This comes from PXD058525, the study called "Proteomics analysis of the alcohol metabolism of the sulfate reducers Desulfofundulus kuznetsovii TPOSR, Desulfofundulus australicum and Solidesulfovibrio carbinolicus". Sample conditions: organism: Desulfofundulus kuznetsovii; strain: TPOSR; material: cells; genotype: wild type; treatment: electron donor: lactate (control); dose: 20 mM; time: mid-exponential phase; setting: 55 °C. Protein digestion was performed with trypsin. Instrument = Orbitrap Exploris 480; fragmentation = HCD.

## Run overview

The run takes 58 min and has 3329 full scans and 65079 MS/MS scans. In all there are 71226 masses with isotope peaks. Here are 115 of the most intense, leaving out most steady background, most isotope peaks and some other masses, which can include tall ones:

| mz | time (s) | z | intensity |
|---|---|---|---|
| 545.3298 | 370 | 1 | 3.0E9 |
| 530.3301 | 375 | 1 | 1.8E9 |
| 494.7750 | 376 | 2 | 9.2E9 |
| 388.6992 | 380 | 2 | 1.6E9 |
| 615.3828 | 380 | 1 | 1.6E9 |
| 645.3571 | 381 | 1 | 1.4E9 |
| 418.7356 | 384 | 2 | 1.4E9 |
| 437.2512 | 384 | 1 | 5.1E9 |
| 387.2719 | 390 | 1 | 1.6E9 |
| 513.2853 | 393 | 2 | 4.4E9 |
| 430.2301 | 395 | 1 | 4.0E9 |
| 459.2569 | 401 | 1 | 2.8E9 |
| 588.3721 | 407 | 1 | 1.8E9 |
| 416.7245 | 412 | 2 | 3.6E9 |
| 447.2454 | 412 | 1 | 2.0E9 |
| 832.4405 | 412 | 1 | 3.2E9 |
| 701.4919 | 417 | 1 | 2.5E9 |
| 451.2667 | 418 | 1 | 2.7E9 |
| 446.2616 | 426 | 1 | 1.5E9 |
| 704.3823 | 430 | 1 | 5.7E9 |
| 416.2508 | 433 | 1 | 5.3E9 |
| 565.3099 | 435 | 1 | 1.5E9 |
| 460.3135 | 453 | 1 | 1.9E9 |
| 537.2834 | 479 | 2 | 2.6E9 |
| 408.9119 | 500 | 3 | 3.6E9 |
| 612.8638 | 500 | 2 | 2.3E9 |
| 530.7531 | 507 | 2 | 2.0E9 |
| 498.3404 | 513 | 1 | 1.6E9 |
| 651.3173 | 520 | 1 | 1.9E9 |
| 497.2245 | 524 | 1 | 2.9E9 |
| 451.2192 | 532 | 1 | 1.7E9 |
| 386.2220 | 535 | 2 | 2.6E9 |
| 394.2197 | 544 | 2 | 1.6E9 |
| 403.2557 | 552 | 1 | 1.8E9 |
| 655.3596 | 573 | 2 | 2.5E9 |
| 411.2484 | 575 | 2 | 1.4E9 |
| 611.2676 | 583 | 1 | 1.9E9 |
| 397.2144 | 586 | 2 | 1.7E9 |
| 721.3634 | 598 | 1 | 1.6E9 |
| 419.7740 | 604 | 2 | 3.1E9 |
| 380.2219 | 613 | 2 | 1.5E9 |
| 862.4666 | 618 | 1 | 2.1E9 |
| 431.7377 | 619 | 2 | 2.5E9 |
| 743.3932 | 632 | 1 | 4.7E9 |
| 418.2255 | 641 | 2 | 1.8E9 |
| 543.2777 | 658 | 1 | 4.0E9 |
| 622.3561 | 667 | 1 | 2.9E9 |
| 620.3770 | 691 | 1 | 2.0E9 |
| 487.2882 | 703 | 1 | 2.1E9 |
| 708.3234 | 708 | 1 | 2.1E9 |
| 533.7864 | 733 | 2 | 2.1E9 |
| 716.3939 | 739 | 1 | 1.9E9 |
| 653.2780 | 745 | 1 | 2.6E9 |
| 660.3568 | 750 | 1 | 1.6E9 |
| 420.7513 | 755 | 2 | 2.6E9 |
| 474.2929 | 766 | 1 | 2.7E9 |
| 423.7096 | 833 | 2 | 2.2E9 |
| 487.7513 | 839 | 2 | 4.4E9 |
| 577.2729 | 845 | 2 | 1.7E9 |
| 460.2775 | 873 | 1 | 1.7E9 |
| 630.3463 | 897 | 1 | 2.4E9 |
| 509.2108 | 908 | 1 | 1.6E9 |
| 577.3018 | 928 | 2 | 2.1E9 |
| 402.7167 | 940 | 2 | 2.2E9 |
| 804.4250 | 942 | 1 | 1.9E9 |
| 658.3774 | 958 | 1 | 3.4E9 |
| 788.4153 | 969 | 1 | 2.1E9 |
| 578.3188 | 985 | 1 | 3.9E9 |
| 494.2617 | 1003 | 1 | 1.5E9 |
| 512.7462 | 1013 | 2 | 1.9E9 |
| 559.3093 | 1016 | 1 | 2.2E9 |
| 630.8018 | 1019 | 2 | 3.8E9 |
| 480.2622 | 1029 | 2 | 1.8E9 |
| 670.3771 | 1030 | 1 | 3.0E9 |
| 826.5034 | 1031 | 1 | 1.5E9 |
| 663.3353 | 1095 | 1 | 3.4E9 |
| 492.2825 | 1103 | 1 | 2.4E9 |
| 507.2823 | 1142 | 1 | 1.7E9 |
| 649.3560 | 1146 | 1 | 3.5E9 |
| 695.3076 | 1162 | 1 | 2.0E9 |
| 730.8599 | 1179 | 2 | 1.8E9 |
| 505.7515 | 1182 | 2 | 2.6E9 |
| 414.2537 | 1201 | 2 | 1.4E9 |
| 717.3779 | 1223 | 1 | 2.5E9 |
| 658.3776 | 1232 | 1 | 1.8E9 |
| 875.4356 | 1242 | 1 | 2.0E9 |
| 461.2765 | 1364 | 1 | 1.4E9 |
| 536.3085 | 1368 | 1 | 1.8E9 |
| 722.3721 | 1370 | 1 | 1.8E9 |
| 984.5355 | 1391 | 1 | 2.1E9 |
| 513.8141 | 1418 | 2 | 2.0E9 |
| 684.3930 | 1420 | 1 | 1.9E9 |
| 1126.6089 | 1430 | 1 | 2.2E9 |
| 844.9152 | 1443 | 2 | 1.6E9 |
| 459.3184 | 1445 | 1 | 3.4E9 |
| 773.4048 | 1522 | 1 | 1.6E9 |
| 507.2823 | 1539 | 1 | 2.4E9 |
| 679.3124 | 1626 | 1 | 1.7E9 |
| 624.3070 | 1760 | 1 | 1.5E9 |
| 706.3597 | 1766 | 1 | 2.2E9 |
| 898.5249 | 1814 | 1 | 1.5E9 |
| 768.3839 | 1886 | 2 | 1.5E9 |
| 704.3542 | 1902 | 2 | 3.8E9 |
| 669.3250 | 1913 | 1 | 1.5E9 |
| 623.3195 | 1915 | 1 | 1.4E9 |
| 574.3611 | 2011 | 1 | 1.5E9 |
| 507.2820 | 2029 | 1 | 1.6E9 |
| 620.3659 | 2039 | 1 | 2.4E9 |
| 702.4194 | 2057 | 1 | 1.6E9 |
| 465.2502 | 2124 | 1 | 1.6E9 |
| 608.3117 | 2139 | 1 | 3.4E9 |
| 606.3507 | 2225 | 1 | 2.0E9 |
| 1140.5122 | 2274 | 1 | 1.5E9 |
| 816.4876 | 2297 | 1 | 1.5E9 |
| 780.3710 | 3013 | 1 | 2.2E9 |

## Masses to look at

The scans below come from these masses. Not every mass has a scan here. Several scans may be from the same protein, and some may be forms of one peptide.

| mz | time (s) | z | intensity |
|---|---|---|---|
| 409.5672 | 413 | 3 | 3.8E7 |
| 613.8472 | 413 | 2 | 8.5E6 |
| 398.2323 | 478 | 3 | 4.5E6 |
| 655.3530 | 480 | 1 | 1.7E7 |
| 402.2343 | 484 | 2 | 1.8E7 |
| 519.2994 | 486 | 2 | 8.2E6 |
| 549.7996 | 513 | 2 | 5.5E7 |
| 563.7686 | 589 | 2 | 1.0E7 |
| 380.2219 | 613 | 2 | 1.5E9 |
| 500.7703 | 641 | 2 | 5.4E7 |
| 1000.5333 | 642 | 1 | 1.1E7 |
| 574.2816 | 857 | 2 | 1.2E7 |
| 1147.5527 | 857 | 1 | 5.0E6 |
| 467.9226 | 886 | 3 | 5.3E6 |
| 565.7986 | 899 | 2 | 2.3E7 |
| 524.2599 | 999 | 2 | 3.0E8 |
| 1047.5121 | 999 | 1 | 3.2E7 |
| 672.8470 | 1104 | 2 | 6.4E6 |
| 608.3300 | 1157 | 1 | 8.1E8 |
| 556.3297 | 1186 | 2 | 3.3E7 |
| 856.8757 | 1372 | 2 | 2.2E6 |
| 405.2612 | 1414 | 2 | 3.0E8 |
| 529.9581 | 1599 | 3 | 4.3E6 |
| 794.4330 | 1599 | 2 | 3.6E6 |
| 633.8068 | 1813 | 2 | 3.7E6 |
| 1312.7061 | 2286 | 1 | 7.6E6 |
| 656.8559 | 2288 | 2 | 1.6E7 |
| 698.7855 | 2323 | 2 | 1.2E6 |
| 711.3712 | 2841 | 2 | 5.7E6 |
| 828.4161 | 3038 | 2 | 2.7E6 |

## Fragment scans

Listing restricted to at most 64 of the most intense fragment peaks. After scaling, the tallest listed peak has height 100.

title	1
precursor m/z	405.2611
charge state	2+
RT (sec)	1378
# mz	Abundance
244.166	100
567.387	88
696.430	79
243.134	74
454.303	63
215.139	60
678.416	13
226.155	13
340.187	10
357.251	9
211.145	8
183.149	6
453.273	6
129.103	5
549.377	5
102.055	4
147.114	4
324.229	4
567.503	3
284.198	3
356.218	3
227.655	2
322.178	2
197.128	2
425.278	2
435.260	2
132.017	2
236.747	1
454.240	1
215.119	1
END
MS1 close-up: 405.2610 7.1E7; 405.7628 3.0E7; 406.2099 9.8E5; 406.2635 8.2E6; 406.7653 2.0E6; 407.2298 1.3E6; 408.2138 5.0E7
Identified fragments:
147.114 → y1
357.251 → y3
454.303 → y4
227.655 → y4(2+)
567.387 → y5
284.198 → y5(2+)
696.430 → y6
243.134 → b2
356.218 → b3
453.273 → b4
129.103 → y1-H2O
678.416 → y6-H2O
435.260 → b4-H2O
215.139 → a2
425.278 → a4
183.149 → internal LP-CO
211.145 → internal LP
322.178 → internal ELP-H2O
340.187 → internal ELP
102.055 → E immonium
Plausible peptides:
1) IELPPIK [80%]
2) IELPIPK [10%]
Two adjacent residues could be the other way round.
Source protein: Uncharacterized protein (C3Y92_09770, A0A4P6HKM9, Solidesulfovibrio carbinolicus), if the peptide is right

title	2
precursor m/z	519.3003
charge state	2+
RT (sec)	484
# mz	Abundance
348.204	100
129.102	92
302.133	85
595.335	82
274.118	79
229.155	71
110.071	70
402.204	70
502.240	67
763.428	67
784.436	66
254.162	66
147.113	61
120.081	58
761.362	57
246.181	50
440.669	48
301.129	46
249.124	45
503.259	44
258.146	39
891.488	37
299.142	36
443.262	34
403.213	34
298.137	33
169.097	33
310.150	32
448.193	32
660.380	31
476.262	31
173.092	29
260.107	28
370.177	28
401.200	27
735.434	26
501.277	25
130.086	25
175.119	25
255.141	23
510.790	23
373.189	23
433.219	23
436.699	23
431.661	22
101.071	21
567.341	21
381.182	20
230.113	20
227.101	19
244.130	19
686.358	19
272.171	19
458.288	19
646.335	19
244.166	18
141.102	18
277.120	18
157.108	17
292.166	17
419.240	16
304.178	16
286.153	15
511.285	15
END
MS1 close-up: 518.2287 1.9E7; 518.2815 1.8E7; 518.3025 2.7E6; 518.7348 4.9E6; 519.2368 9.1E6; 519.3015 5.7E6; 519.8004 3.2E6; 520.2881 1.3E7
Identified fragments:
147.113 → y1
443.262 → y4
784.436 → y7
254.162 → b2
595.335 → b5
763.428 → b7
891.488 → b8
129.102 → y1-H2O
130.086 → y1-NH3
258.146 → y2-NH3
567.341 → a5
735.434 → a7
510.790 → p-NH3(2+)
101.071 → Q immonium
120.081 → F immonium
Plausible peptides:
1) PRPPFPAQK [95%]
Source protein: NADH-quinone oxidoreductase subunit F (SAMN02745219_03254, A0A1M6LVU7, Desulfofundulus thermosubterraneus)

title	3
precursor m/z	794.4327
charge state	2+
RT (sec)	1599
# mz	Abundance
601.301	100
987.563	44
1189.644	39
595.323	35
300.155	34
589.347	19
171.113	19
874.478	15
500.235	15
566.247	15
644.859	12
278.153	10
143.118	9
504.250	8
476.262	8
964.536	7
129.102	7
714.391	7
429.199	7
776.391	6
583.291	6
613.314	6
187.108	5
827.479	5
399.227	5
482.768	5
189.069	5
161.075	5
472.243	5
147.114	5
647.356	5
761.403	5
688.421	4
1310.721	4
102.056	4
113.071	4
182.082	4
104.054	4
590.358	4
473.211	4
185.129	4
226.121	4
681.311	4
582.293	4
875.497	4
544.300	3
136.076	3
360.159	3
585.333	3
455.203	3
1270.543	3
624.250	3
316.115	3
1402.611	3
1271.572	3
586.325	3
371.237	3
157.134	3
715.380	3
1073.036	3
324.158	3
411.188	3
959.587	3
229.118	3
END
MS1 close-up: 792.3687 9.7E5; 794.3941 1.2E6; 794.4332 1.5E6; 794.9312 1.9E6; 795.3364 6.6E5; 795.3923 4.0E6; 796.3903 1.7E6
Identified fragments:
147.114 → y1
278.153 → y2
504.250 → y4
601.301 → y5
714.391 → y6
827.479 → y7
964.536 → y8
482.768 → y8(2+)
1189.644 → y10
595.323 → y10(2+)
644.859 → y11(2+)
171.113 → b2
300.155 → b3
399.227 → b4
761.403 → b7
874.478 → b8
987.563 → b9
1310.721 → b12
129.102 → y1-H2O
583.291 → y5-H2O
586.325 → y10-H2O(2+)
647.356 → b12-NH3(2+)
143.118 → a2
226.121 → internal PQ
229.118 → internal EV
324.158 → internal PPE
476.262 → internal PQHL
589.347 → internal PQHLI
102.056 → E immonium
104.054 → M immonium
Plausible peptides:
1) GLEVPQHLIPPEMK [99%]
Source protein: TRAP transporter solute receptor, TAXI family (SAMN02745218_00589, A0A1M4UWW6, Desulfofundulus australicus)

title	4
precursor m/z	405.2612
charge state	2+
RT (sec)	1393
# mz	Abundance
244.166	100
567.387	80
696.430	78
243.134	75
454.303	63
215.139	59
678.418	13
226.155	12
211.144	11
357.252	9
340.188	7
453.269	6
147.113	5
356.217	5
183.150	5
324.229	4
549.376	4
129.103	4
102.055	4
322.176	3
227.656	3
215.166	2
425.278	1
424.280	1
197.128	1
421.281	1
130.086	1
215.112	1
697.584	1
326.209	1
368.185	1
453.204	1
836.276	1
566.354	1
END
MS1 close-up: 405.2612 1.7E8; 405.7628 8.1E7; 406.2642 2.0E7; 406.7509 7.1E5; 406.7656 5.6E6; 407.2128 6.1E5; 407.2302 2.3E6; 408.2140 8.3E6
Identified fragments:
147.113 → y1
357.252 → y3
454.303 → y4
227.656 → y4(2+)
567.387 → y5
696.430 → y6
243.134 → b2
356.217 → b3
453.269 → b4
129.103 → y1-H2O
130.086 → y1-NH3
678.418 → y6-H2O
215.139 → a2
425.278 → a4
183.150 → internal LP-CO
211.144 → internal LP
322.176 → internal ELP-H2O
340.188 → internal ELP
421.281 → internal LPPI
102.055 → E immonium
Plausible peptides:
1) IELPPIK [65%]
2) IELPIPK [30%]
Two adjacent residues could be the other way round.
Source protein: Uncharacterized protein (C3Y92_09770, A0A4P6HKM9, Solidesulfovibrio carbinolicus), if the peptide is right

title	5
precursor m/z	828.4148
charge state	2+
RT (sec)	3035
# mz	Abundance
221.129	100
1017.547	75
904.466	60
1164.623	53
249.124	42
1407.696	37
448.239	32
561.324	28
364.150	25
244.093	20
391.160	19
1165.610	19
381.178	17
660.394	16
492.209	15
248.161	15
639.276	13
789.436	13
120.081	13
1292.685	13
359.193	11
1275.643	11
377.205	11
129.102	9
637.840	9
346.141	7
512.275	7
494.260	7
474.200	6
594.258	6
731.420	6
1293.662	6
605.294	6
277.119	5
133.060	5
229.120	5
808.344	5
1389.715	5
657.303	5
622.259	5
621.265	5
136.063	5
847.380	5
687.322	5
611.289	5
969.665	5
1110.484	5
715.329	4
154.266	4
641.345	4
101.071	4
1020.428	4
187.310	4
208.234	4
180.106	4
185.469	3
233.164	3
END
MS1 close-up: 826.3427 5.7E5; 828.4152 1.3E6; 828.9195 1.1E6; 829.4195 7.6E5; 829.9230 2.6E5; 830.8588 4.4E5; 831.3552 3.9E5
Identified fragments:
248.161 → y2
377.205 → y3
448.239 → y4
561.324 → y5
660.394 → y6
789.436 → y7
904.466 → y8
1017.547 → y9
1164.623 → y10
1292.685 → y11
1407.696 → y12
249.124 → b2
364.150 → b3
492.209 → b4
639.276 → b5
129.102 → y1-H2O
359.193 → y3-H2O
1275.643 → y11-NH3
637.840 → y11-H2O(2+)
346.141 → b3-H2O
474.200 → b4-H2O
621.265 → b5-H2O
622.259 → b5-NH3
221.129 → a2
229.120 → internal ID
244.093 → internal DQ
391.160 → internal FDQ
101.071 → Q immonium
120.081 → F immonium
Plausible peptides:
1) TFDQFIDEVLAETK [99%]
Source protein: Uncharacterized protein (SAMN02745219_00279, A0A1M6B2R5, Desulfofundulus thermosubterraneus)

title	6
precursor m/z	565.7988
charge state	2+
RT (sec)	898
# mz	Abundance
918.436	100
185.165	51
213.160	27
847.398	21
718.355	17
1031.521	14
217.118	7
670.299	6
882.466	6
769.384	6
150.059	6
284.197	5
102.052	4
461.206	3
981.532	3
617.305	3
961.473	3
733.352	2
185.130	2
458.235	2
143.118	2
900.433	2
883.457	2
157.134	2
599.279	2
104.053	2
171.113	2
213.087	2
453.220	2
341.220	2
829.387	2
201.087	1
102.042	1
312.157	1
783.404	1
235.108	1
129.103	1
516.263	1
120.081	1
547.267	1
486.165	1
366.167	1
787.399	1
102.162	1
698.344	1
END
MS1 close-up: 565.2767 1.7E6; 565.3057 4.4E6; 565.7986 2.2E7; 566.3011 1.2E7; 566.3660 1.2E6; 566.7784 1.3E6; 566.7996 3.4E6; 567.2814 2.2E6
Identified fragments:
150.059 → y1
461.206 → y4
617.305 → y5
718.355 → y6
847.398 → y7
918.436 → y8
1031.521 → y9
516.263 → y9(2+)
213.160 → b2
284.197 → b3
882.466 → b8
981.532 → b9
829.387 → y7-H2O
185.165 → a2
157.134 → internal LA-CO
185.130 → internal LA
201.087 → internal AE
213.087 → internal PD
312.157 → internal PDV
458.235 → internal AETR
104.053 → M immonium
Plausible peptides:
1) VLAETRPDVM [99%]
Source protein: 4-hydroxy-tetrahydrodipicolinate reductase (dapB, A0A1M6B6A5, Desulfofundulus thermosubterraneus)

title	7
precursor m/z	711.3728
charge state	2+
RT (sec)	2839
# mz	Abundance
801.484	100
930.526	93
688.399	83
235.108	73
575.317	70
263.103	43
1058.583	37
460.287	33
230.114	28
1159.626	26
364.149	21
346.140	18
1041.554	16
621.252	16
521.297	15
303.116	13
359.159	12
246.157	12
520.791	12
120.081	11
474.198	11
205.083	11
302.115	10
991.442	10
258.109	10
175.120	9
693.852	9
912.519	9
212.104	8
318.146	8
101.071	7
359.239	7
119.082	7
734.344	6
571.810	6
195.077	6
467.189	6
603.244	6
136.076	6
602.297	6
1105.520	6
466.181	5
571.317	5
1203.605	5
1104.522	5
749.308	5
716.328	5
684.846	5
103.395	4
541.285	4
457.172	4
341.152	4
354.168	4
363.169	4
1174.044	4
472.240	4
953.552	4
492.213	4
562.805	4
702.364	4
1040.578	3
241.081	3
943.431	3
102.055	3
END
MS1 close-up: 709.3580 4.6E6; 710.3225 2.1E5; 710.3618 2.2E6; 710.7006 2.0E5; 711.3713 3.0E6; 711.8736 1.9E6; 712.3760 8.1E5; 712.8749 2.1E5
Identified fragments:
175.120 → y1
246.157 → y2
359.239 → y3
460.287 → y4
575.317 → y5
688.399 → y6
801.484 → y7
930.526 → y8
1058.583 → y9
1159.626 → y10
263.103 → b2
364.149 → b3
492.213 → b4
621.252 → b5
734.344 → b6
912.519 → y8-H2O
1040.578 → y9-H2O
1041.554 → y9-NH3
520.791 → y9-H2O(2+)
571.317 → y10-H2O(2+)
571.810 → y10-NH3(2+)
346.140 → b3-H2O
474.198 → b4-H2O
603.244 → b5-H2O
716.328 → b6-H2O
235.108 → a2
702.364 → p-H2O(2+)
212.104 → internal TQ-H2O
230.114 → internal TQ
258.109 → internal QE
359.159 → internal TQE
472.240 → internal TQEL
101.071 → Q immonium
102.055 → E immonium
120.081 → F immonium
521.297 → y9-H2O(2+) iso1
Plausible peptides:
1) DFTQELIDTIAR [90%]
Source protein: tRNA-2-methylthio-N(6)-dimethylallyladenosine synthase (miaB, A0A1M4U174, Desulfofundulus australicus)

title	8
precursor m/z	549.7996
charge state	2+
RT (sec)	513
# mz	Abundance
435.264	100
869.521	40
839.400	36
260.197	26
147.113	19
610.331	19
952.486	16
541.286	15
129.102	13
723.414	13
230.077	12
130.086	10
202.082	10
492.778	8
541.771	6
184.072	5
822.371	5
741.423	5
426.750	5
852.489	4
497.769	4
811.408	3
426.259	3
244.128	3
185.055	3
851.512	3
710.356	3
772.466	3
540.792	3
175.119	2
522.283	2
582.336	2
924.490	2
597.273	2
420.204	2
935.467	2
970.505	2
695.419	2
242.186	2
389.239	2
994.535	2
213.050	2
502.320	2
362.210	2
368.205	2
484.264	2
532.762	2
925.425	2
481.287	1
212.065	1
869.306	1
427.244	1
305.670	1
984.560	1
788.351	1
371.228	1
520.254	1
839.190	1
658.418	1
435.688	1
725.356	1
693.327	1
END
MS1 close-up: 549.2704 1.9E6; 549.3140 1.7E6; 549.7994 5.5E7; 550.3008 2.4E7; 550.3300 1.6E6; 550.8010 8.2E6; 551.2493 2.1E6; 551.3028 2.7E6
Identified fragments:
147.113 → y1
260.197 → y2
389.239 → y3
502.320 → y4
658.418 → y5
772.466 → y6
869.521 → y7
435.264 → y7(2+)
492.778 → y8(2+)
230.077 → b2
597.273 → b5
710.356 → b6
839.400 → b7
420.204 → b7(2+)
952.486 → b8
129.102 → y1-H2O
130.086 → y1-NH3
242.186 → y2-H2O
371.228 → y3-H2O
851.512 → y7-H2O
852.489 → y7-NH3
426.259 → y7-H2O(2+)
426.750 → y7-NH3(2+)
484.264 → y8-NH3(2+)
212.065 → b2-H2O
213.050 → b2-NH3
693.327 → b6-NH3
822.371 → b7-NH3
935.467 → b8-NH3
202.082 → a2
811.408 → a7
924.490 → a8
540.792 → p-H2O(2+)
541.286 → p-NH3(2+)
368.205 → internal PNR
481.287 → internal PNRI
610.331 → internal PNRIE
723.414 → internal PNRIEL
Plausible peptides:
1) NDPNRIELK [99%]
Source protein: Large ribosomal subunit protein bL33 (rpmG, A0A1M6LZV6, Desulfofundulus thermosubterraneus)

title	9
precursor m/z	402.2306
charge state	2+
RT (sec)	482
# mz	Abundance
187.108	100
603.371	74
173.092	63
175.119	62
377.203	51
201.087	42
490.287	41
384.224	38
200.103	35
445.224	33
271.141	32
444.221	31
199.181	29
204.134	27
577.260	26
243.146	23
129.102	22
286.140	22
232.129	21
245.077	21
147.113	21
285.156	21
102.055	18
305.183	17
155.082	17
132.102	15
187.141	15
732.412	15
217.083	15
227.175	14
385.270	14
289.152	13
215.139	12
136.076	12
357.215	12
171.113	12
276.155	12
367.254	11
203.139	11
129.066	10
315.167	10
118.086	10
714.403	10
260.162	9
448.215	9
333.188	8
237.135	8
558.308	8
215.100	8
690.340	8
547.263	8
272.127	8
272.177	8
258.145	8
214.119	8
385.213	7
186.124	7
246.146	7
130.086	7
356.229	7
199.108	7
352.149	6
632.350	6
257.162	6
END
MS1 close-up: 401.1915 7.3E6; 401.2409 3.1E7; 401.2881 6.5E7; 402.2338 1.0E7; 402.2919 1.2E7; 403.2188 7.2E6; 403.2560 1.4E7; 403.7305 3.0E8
Identified fragments:
147.113 → y1
276.155 → y2
377.203 → y3
490.287 → y4
603.371 → y5
732.412 → y6
201.087 → b2
129.102 → y1-H2O
130.086 → y1-NH3
258.145 → y2-H2O
237.135 → y4-NH3(2+)
714.403 → y6-H2O
173.092 → a2
102.055 → E immonium
Plausible peptides:
1) AEIITEK [98%]
Source protein: Endonuclease, Uma2 family (Restriction endonuclease fold) (SAMN02745219_00578, A0A1M6C341, Desulfofundulus thermosubterraneus)

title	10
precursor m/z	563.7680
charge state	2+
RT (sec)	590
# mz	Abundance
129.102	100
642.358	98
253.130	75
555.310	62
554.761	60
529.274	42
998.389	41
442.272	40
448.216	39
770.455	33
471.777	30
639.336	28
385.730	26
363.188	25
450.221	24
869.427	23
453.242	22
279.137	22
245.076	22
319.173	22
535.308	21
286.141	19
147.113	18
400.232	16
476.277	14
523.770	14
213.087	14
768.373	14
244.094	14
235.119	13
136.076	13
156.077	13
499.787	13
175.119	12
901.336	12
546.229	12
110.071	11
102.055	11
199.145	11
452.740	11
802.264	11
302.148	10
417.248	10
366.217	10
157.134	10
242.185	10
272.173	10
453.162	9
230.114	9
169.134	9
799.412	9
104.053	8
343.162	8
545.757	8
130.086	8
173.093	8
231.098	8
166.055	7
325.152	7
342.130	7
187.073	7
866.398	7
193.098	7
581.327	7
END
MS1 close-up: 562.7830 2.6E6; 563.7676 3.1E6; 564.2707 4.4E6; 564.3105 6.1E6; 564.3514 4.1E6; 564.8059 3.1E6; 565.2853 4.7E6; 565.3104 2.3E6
Identified fragments:
147.113 → y1
363.188 → y3
476.277 → y4
639.336 → y5
768.373 → y6
869.427 → y7
129.102 → y1-H2O
130.086 → y1-NH3
342.130 → b3-NH3
230.114 → a2
554.761 → p-H2O(2+)
102.055 → E immonium
136.076 → Y immonium
Plausible peptides:
1) QETEYLSEK [95%]
Source protein: a variant or close relative of Alanine--tRNA ligase (alaS, A0A1M6ID53, Desulfofundulus thermosubterraneus)

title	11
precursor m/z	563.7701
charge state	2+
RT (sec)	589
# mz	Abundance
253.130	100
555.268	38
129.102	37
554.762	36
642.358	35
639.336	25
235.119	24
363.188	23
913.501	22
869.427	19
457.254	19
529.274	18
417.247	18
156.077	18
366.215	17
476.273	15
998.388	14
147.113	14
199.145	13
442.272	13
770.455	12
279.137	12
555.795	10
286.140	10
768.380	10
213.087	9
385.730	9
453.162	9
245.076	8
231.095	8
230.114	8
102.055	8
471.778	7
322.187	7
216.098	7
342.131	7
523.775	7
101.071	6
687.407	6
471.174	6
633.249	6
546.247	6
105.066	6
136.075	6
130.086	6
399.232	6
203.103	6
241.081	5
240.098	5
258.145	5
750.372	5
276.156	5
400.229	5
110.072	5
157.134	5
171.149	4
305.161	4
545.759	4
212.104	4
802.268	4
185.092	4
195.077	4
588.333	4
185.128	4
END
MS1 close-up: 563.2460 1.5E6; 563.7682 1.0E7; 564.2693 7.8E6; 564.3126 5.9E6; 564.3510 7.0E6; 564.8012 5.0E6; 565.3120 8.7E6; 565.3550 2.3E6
Same precursor as scan 10 and at about the same time. Recurring here: scan 10's y1, y3, y4, y5, y6 and y7.
Identified fragments:
147.113 → y1
276.156 → y2
363.188 → y3
476.273 → y4
639.336 → y5
768.380 → y6
869.427 → y7
129.102 → y1-H2O
130.086 → y1-NH3
258.145 → y2-H2O
750.372 → y6-H2O
240.098 → b2-H2O
241.081 → b2-NH3
342.131 → b3-NH3
471.174 → b4-NH3
633.249 → b5-H2O
101.071 → a1
230.114 → a2
554.762 → p-H2O(2+)
102.055 → E immonium
136.075 → Y immonium
555.268 → p-H2O(2+) iso1
Plausible peptides:
1) QETEYLSEK [99%]
Source protein: a variant or close relative of Alanine--tRNA ligase (alaS, A0A1M6ID53, Desulfofundulus thermosubterraneus)

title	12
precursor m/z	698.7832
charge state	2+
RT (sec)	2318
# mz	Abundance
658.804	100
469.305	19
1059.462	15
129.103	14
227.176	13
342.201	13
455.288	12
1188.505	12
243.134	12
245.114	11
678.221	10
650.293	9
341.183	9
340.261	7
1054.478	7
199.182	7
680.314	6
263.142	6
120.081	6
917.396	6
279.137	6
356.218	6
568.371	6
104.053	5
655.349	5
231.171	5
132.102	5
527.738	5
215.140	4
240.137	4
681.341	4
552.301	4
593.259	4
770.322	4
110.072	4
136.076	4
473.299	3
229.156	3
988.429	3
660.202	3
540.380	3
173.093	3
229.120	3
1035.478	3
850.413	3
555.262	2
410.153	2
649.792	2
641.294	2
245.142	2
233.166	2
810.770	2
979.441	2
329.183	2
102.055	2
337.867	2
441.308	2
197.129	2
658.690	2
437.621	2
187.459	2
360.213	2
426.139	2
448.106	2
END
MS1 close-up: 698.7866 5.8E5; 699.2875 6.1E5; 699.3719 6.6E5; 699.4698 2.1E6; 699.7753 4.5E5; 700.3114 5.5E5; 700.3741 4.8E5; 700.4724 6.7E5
Identified fragments: no ion series assigned
Plausible peptides: none found

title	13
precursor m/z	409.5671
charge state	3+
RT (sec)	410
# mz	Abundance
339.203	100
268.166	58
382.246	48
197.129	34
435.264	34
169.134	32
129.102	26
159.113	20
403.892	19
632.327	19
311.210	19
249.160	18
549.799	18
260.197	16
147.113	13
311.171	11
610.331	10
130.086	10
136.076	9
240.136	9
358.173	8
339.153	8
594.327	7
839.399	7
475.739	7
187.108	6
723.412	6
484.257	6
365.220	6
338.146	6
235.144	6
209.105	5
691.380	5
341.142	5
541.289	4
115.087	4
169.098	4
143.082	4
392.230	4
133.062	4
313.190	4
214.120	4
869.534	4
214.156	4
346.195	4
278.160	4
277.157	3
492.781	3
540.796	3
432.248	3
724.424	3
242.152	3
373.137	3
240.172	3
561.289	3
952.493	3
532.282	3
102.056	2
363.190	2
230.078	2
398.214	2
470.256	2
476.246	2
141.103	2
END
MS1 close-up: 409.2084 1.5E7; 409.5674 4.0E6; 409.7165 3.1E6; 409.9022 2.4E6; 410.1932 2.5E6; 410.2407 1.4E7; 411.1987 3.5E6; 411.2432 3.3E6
Against scan 8, the neutral mass is about 128.09 Da heavier. Recurring here: that scan's y1, y2, y7, y7(2+) and y8(2+). Moved by the same mass, divided by the ion's charge: scan 8's b2 to 358.173 (b3 here), b7(2+) to 484.257 (b8(2+) here).
Identified fragments:
147.113 → y1
260.197 → y2
869.534 → y7
435.264 → y7(2+)
492.781 → y8(2+)
549.799 → y9(2+)
358.173 → b3
363.190 → b6(2+)
484.257 → b8(2+)
540.796 → b9(2+)
129.102 → y1-H2O
130.086 → y1-NH3
541.289 → y9-NH3(2+)
341.142 → b3-NH3
475.739 → b8-NH3(2+)
532.282 → b9-NH3(2+)
403.892 → p-NH3(3+)
610.331 → internal PNRIE
102.056 → E immonium
Plausible peptides:
1) KNDPNRIELK [99%]
Source protein: Large ribosomal subunit protein bL33 (rpmG, A0A1M6LZV6, Desulfofundulus thermosubterraneus)

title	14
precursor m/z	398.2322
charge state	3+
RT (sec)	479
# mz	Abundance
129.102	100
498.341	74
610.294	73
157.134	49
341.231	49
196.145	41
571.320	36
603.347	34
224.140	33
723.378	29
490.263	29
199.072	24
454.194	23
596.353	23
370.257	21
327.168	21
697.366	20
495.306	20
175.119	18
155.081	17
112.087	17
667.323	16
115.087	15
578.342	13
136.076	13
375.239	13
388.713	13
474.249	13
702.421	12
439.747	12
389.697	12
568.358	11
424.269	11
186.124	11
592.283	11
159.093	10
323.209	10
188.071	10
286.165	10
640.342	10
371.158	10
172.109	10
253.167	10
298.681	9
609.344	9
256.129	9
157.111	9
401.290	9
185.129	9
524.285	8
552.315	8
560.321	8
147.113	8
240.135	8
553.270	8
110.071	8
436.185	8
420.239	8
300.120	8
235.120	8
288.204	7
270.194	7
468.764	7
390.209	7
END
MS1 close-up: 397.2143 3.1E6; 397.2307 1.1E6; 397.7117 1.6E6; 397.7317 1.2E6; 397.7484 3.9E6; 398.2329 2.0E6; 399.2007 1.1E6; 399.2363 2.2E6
Identified fragments:
175.119 → y1
375.239 → y3
490.263 → y4
603.347 → y5
702.421 → y6
420.239 → y7(2+)
468.764 → y8(2+)
524.285 → y9-NH3(2+)
240.135 → b2-NH3
474.249 → b4-NH3
110.071 → H immonium
112.087 → R-NH3 immonium
Plausible peptides:
1) KQPHVIDISR [90%]
Source protein: NADH-quinone oxidoreductase subunit F (SAMN02745219_03254, A0A1M6LVU7, Desulfofundulus thermosubterraneus)

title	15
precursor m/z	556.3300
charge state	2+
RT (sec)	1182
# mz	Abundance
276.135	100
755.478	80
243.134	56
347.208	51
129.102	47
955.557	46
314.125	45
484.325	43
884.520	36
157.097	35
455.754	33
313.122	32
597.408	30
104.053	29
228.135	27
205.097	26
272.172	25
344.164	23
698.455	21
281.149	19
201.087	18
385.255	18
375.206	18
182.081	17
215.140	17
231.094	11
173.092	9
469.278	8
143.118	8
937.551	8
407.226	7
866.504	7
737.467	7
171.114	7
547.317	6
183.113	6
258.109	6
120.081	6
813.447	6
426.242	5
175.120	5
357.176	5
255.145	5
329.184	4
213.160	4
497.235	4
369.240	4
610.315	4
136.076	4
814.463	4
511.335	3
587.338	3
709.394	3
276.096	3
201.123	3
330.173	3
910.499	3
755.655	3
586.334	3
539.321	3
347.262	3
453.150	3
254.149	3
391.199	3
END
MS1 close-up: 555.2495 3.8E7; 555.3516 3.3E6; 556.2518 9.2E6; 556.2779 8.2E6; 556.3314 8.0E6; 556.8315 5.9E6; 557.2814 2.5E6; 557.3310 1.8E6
Identified fragments:
175.120 → y1
272.172 → y2
385.255 → y3
484.325 → y4
597.408 → y5
698.455 → y6
755.478 → y7
884.520 → y8
955.557 → y9
157.097 → b2
228.135 → b3
357.176 → b4
255.145 → y2-NH3
737.467 → y7-H2O
369.240 → y7-H2O(2+)
866.504 → y8-H2O
469.278 → y9-H2O(2+)
497.235 → b6-H2O
610.315 → b7-H2O
709.394 → b8-H2O
129.102 → a2
329.184 → a4
547.317 → p-H2O(2+)
143.118 → internal VA-CO
171.114 → internal VA
173.092 → internal AE-CO
201.087 → internal AE
213.160 → internal IV
215.140 → internal TI
258.109 → internal AEG
Plausible peptides:
1) GVAEGTIVIPR [99%]
Source protein: Phosphomethylpyrimidine synthase (SAMN02745218_00836, A0A1M4WI17, Desulfofundulus australicus)

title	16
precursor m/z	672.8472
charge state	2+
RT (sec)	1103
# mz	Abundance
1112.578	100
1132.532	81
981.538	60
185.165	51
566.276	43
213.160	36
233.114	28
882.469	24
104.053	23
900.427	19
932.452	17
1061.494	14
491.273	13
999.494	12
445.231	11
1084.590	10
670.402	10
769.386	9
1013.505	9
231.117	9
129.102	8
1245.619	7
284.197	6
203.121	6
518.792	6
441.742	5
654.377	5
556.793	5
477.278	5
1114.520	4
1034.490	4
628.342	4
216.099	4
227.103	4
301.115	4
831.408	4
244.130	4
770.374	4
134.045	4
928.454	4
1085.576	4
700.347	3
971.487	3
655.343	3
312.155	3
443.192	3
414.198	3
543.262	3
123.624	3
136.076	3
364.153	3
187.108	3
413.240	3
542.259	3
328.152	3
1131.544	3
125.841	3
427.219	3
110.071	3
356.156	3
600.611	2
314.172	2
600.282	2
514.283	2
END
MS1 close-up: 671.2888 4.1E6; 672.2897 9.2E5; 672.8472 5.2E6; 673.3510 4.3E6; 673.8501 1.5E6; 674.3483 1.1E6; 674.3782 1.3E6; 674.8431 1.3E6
Compared with scan 6, this peptide measures about 214.10 Da heavier. The peaks in common include scan 6's b2, b3, b8 and b9. Shifted by that mass: scan 6's y1 to 364.153 (y3 here), y5 to 831.408 (y7 here), y6 to 932.452 (y8 here), y7 to 1061.494 (y9 here), y8 to 1132.532 (y10 here).
Identified fragments:
134.045 → y1
233.114 → y2
364.153 → y3
831.408 → y7
932.452 → y8
1061.494 → y9
1132.532 → y10
1245.619 → y11
213.160 → b2
284.197 → b3
413.240 → b4
514.283 → b5
882.469 → b8
441.742 → b8(2+)
981.538 → b9
491.273 → b9(2+)
1112.578 → b10
556.793 → b10(2+)
1114.520 → y10-H2O
185.165 → a2
1084.590 → a10
203.121 → internal VM-CO
231.117 → internal VM
312.155 → internal PDV
314.172 → internal LAE
104.053 → M immonium
Plausible peptides:
1) VLAETRPDVMVD [99%]
Source protein: 4-hydroxy-tetrahydrodipicolinate reductase (dapB, A0A1M6B6A5, Desulfofundulus thermosubterraneus)

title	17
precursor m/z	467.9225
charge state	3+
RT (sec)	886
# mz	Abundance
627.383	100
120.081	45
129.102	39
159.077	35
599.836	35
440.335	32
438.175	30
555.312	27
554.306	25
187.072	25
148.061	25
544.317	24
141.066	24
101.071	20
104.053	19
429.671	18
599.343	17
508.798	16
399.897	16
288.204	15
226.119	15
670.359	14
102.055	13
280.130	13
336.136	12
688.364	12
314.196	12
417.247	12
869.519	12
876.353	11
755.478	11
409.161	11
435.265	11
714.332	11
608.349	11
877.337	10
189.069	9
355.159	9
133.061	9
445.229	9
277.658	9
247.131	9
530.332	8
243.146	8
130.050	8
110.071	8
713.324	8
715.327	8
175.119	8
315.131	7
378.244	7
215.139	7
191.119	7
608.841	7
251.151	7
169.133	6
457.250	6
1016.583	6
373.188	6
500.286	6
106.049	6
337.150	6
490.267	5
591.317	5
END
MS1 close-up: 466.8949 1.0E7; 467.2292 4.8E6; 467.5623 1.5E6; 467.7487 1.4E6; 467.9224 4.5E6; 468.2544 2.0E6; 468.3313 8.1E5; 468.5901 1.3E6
Identified fragments:
175.119 → y1
288.204 → y2
417.247 → y3
530.332 → y4
627.383 → y5
314.196 → y5(2+)
755.478 → y6
378.244 → y6(2+)
869.519 → y7
435.265 → y7(2+)
1016.583 → y8
508.798 → y8(2+)
544.317 → y9(2+)
608.349 → y10(2+)
187.072 → b2
315.131 → b3
500.286 → y8-NH3(2+)
599.343 → y10-H2O(2+)
599.836 → y10-NH3(2+)
159.077 → a2
243.146 → internal NK
101.071 → Q immonium
102.055 → E immonium
120.081 → F immonium
Plausible peptides:
1) GEQAFNKPIELR [99%]
Source protein: TRAP transporter solute receptor, TAXI family (SAMN02745218_00589, A0A1M4UWW6, Desulfofundulus australicus)

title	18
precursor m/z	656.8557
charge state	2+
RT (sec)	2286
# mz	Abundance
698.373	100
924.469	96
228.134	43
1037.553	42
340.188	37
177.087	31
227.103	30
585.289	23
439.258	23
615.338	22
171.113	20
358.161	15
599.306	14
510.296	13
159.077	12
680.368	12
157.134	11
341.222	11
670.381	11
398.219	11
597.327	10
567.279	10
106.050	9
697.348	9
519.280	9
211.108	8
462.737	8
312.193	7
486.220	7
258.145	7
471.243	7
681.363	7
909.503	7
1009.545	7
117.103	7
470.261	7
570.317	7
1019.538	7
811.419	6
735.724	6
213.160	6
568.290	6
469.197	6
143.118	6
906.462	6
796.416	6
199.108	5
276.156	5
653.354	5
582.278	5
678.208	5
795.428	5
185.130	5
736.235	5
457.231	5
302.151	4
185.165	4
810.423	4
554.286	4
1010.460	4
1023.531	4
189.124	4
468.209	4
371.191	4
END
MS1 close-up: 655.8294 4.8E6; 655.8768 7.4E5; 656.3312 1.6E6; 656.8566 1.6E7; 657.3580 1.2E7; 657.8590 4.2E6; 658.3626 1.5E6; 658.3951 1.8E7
Identified fragments:
106.050 → y1
177.087 → y2
276.156 → y3
615.338 → y6
228.134 → b2
341.222 → b3
470.261 → b4
585.289 → b5
698.373 → b6
795.428 → b7
924.469 → b8
1037.553 → b9
159.077 → y2-H2O
258.145 → y3-H2O
597.327 → y6-H2O
211.108 → b2-NH3
567.279 → b5-H2O
680.368 → b6-H2O
906.462 → b8-H2O
1019.538 → b9-H2O
670.381 → a6
143.118 → internal VA-CO
171.113 → internal VA
185.165 → internal IV-CO
199.108 → internal PE-CO
213.160 → internal IV
227.103 → internal PE
340.188 → internal IPE
358.161 → internal LED
371.191 → internal QLE
439.258 → internal PEIV
471.243 → internal LEDI
486.220 → internal QLED
510.296 → internal PEIVA
Plausible peptides:
1) VQLEDIPEIVAS [99%]
Source protein: a variant or close relative of NADH-quinone oxidoreductase subunit F (SAMN02745219_03254, A0A1M6LVU7, Desulfofundulus thermosubterraneus)

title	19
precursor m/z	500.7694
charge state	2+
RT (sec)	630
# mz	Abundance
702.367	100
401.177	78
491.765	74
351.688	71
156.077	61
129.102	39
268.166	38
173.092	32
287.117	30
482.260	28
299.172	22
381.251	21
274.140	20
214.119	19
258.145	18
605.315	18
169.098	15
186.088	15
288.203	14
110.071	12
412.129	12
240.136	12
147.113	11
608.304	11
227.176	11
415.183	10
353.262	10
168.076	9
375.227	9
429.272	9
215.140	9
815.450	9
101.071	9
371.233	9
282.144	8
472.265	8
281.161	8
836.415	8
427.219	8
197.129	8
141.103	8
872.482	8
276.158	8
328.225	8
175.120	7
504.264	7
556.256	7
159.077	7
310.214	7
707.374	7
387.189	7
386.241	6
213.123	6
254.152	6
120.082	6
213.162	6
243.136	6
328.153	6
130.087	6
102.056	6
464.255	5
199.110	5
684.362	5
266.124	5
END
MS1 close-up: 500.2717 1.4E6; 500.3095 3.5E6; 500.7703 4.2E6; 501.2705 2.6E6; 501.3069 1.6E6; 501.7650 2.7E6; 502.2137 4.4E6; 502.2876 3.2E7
Identified fragments:
147.113 → y1
276.158 → y2
375.227 → y3
504.264 → y4
605.315 → y5
702.367 → y6
351.688 → y6(2+)
815.450 → y7
186.088 → b2
299.172 → b3
129.102 → y1-H2O
130.087 → y1-NH3
258.145 → y2-H2O
684.362 → y6-H2O
168.076 → b2-H2O
281.161 → b3-H2O
282.144 → b3-NH3
608.304 → b6-H2O
707.374 → b7-H2O
836.415 → b8-H2O
101.071 → a1
491.765 → p-H2O(2+)
199.110 → internal PT
268.166 → internal GLP
328.153 → internal PTE
427.219 → internal PTEV
102.056 → E immonium
Plausible peptides:
1) QGLPTEVEK [99%]
Source protein: 4-hydroxy-tetrahydrodipicolinate reductase (dapB, A0A1M6B6A5, Desulfofundulus thermosubterraneus)

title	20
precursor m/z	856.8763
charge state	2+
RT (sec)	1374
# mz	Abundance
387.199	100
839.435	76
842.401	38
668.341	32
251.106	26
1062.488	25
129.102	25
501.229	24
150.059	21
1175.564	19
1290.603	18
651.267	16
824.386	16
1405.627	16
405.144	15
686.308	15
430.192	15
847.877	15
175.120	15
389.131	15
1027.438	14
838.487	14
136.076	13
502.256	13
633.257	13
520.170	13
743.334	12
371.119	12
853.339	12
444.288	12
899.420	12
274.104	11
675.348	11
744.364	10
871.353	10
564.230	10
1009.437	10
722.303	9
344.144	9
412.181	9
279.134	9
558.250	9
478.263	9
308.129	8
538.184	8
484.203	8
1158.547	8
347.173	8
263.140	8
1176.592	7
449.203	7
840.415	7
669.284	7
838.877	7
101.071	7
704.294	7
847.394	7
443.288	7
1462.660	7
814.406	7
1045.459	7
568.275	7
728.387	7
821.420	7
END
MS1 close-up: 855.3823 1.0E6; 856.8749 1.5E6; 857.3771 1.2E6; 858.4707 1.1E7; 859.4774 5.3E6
Identified fragments:
150.059 → y1
251.106 → y2
308.129 → y3
538.184 → y5
651.267 → y6
871.353 → y8
1027.438 → y10
430.192 → b4
501.229 → b5
558.250 → b6
686.308 → b7
743.334 → b8
842.401 → b9
899.420 → b10
1062.488 → b11
1175.564 → b12
1290.603 → b13
1405.627 → b14
1462.660 → b15
405.144 → y4-H2O
520.170 → y5-H2O
633.257 → y6-H2O
853.339 → y8-H2O
1009.437 → y10-H2O
412.181 → b4-H2O
484.203 → b5-NH3
669.284 → b7-NH3
824.386 → b9-H2O
1045.459 → b11-NH3
1158.547 → b12-NH3
814.406 → a9
847.877 → p-H2O(2+)
274.104 → internal DGT
344.144 → internal LDD
389.131 → internal DDGT
449.203 → internal GYLD
101.071 → Q immonium
136.076 → Y immonium
Plausible peptides:
1) DGKEAGQGVGYLDDGTM [99%]
Source protein: Uncharacterized conserved protein YacL, contains PIN and TRAM domains (SAMN02745219_01604, A0A1M6G2T1, Desulfofundulus thermosubterraneus)

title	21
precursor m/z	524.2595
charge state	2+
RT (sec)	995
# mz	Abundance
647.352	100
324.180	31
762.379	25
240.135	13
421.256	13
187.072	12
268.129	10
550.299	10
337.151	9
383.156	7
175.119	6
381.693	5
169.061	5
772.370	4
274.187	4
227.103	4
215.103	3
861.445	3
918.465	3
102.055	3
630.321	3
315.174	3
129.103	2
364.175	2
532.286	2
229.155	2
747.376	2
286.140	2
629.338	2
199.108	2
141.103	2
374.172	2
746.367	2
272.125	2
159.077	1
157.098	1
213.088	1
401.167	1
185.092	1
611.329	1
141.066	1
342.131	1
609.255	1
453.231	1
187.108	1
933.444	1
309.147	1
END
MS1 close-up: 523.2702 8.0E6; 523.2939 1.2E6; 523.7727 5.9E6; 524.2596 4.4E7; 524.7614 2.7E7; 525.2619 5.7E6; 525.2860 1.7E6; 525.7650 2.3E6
Identified fragments:
175.119 → y1
274.187 → y2
421.256 → y3
550.299 → y4
647.352 → y5
324.180 → y5(2+)
762.379 → y6
381.693 → y6(2+)
861.445 → y7
918.465 → y8
187.072 → b2
286.140 → b3
401.167 → b4
532.286 → y4-H2O
629.338 → y5-H2O
630.321 → y5-NH3
315.174 → y5-H2O(2+)
169.061 → b2-H2O
268.129 → b3-H2O
383.156 → b4-H2O
609.255 → b6-H2O
102.055 → a1
159.077 → a2
129.103 → internal GV-CO
157.098 → internal GV
185.092 → internal DP-CO
187.108 → internal VD-CO
199.108 → internal PE-CO
213.088 → internal DP
215.103 → internal VD
227.103 → internal PE
272.125 → internal GVD
342.131 → internal DPE
374.172 → internal PEF
Plausible peptides:
1) EGVDPEFVR [99%]
Source protein: Phosphomethylpyrimidine synthase (SAMN02745218_00836, A0A1M4WI17, Desulfofundulus australicus)

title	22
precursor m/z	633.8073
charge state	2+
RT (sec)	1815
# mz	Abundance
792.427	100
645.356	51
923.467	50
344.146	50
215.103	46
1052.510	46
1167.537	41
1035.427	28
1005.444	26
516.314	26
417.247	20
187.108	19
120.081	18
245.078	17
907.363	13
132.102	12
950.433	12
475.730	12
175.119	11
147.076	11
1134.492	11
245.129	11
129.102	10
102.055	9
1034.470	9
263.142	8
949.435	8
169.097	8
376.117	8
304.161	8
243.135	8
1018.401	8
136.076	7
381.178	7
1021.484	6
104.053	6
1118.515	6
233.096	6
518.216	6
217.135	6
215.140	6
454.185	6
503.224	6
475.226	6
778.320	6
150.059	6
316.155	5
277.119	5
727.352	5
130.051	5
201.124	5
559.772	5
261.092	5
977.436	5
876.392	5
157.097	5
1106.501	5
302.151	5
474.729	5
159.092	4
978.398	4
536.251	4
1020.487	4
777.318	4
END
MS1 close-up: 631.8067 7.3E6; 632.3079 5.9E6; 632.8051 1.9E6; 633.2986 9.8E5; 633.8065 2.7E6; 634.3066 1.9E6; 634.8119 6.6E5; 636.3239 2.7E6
Identified fragments:
175.119 → y1
304.161 → y2
417.247 → y3
516.314 → y4
645.356 → y5
792.427 → y6
923.467 → y7
1052.510 → y8
1167.537 → y9
215.103 → b2
344.146 → b3
187.108 → a2
215.140 → internal IE-CO
233.096 → internal EM-CO
243.135 → internal IE
245.078 → internal DE
261.092 → internal EM
277.119 → internal FE
376.117 → internal DEM
102.055 → E immonium
104.053 → M immonium
120.081 → F immonium
Plausible peptides:
1) VDEMFEVIER [99%]
Source protein: Phosphomethylpyrimidine synthase (SAMN02745218_00836, A0A1M4WI17, Desulfofundulus australicus)

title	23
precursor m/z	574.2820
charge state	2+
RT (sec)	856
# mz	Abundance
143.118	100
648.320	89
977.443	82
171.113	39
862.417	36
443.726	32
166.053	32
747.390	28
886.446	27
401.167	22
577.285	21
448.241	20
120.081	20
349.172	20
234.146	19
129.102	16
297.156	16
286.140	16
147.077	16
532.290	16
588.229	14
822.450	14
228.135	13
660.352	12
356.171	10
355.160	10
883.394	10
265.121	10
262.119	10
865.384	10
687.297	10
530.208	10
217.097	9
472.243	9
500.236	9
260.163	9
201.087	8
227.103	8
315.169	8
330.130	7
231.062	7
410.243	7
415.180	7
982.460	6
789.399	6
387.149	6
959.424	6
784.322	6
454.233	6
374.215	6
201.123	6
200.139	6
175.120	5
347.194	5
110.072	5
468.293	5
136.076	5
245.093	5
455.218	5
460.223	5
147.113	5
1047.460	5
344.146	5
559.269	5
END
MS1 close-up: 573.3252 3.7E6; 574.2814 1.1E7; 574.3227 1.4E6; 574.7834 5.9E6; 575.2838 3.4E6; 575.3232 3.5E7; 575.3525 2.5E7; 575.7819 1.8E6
Identified fragments:
147.113 → y1
234.146 → y2
349.172 → y3
448.241 → y4
577.285 → y5
648.320 → y6
747.390 → y7
862.417 → y8
977.443 → y9
171.113 → b2
286.140 → b3
401.167 → b4
500.236 → b5
129.102 → y1-H2O
559.269 → y5-H2O
959.424 → y9-H2O
143.118 → a2
472.243 → a5
201.087 → internal AE
231.062 → internal DD
330.130 → internal DDV
344.146 → internal LDD
415.180 → internal DVAE
Plausible peptides:
1) GLDDVAEVDSK [90%]
Source protein: Uncharacterized conserved protein YacL, contains PIN and TRAM domains (SAMN02745219_01604, A0A1M6G2T1, Desulfofundulus thermosubterraneus)

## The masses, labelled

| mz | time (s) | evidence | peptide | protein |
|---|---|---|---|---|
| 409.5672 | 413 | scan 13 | KNDPNRIELK | rpmG |
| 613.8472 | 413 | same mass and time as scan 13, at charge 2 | KNDPNRIELK | rpmG |
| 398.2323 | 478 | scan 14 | KQPHVIDISR | NADH-quinone oxidoreductase subunit F (A0A1M6LVU7) |
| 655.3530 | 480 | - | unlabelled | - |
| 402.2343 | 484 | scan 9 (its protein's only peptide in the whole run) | AEIITEK | Endonuclease, Uma2 family (Restriction endonuclease fold) (A0A1M6C341) (rests on one peptide) |
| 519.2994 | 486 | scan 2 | PRPPFPAQK | NADH-quinone oxidoreductase subunit F (A0A1M6LVU7) |
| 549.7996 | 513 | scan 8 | NDPNRIELK | rpmG |
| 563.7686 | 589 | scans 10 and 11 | QETEYLSEK | a variant or close relative of alaS |
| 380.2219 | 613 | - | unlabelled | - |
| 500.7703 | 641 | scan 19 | QGLPTEVEK | dapB |
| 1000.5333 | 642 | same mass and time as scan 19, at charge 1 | QGLPTEVEK | dapB |
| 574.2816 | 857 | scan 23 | GLDDVAEVDSK | Uncharacterized conserved protein YacL, contains PIN and TRAM domains (A0A1M6G2T1) |
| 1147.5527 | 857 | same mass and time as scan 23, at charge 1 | GLDDVAEVDSK | Uncharacterized conserved protein YacL, contains PIN and TRAM domains (A0A1M6G2T1) |
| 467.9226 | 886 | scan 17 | GEQAFNKPIELR | TRAP transporter solute receptor, TAXI family (A0A1M4UWW6) |
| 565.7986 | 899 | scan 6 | VLAETRPDVM | dapB |
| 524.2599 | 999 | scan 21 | EGVDPEFVR | Phosphomethylpyrimidine synthase (A0A1M4WI17) |
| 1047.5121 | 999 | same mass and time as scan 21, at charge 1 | EGVDPEFVR | Phosphomethylpyrimidine synthase (A0A1M4WI17) |
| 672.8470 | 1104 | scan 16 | VLAETRPDVMVD | dapB |
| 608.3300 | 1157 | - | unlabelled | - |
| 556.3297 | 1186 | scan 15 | GVAEGTIVIPR | Phosphomethylpyrimidine synthase (A0A1M4WI17) |
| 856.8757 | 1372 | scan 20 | DGKEAGQGVGYLDDGTM | Uncharacterized conserved protein YacL, contains PIN and TRAM domains (A0A1M6G2T1) |
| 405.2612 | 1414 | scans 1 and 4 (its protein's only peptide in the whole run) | IELPPIK (uncertain) | Uncharacterized protein (A0A4P6HKM9), if the peptide is right (rests on one peptide) |
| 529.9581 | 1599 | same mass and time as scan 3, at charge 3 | GLEVPQHLIPPEMK | TRAP transporter solute receptor, TAXI family (A0A1M4UWW6) |
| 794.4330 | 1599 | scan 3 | GLEVPQHLIPPEMK | TRAP transporter solute receptor, TAXI family (A0A1M4UWW6) |
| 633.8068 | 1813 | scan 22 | VDEMFEVIER | Phosphomethylpyrimidine synthase (A0A1M4WI17) |
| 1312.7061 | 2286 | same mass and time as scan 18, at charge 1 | VQLEDIPEIVAS | a variant or close relative of NADH-quinone oxidoreductase subunit F (A0A1M6LVU7) |
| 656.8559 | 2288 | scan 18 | VQLEDIPEIVAS | a variant or close relative of NADH-quinone oxidoreductase subunit F (A0A1M6LVU7) |
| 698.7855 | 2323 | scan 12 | unlabelled | - |
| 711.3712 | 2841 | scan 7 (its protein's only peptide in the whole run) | DFTQELIDTIAR | miaB (rests on one peptide) |
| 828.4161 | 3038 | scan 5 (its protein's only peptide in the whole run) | TFDQFIDEVLAETK | Uncharacterized protein (A0A1M6B2R5) (rests on one peptide) |

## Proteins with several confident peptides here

- Scans 2, 14 and 18: 3 peptides of NADH-quinone oxidoreductase subunit F (SAMN02745219_03254, A0A1M6LVU7, Desulfofundulus thermosubterraneus) or of its close relatives.
- Scans 3 and 17: 2 peptides of TRAP transporter solute receptor, TAXI family (SAMN02745218_00589, A0A1M4UWW6, Desulfofundulus australicus). These scans cover residues 106-117 and 323-336 of its 336 residues.
- Scans 6, 16 and 19: 3 peptides of 4-hydroxy-tetrahydrodipicolinate reductase (dapB, A0A1M6B6A5, Desulfofundulus thermosubterraneus). These scans cover residues 50-61 and 169-177 of its 254 residues.
- Scans 8 and 13: 2 peptides of Large ribosomal subunit protein bL33 (rpmG, A0A1M6LZV6, Desulfofundulus thermosubterraneus). These scans cover residues 24-33 of its 49 residues.
- Scans 15, 21 and 22: 3 peptides of Phosphomethylpyrimidine synthase (SAMN02745218_00836, A0A1M4WI17, Desulfofundulus australicus). These scans cover residues 24-32, 34-44 and 143-152 of its 432 residues.
- Scans 20 and 23: 2 peptides of Uncharacterized conserved protein YacL, contains PIN and TRAM domains (SAMN02745219_01604, A0A1M6G2T1, Desulfofundulus thermosubterraneus). These scans cover residues 242-252 and 309-325 of its 379 residues.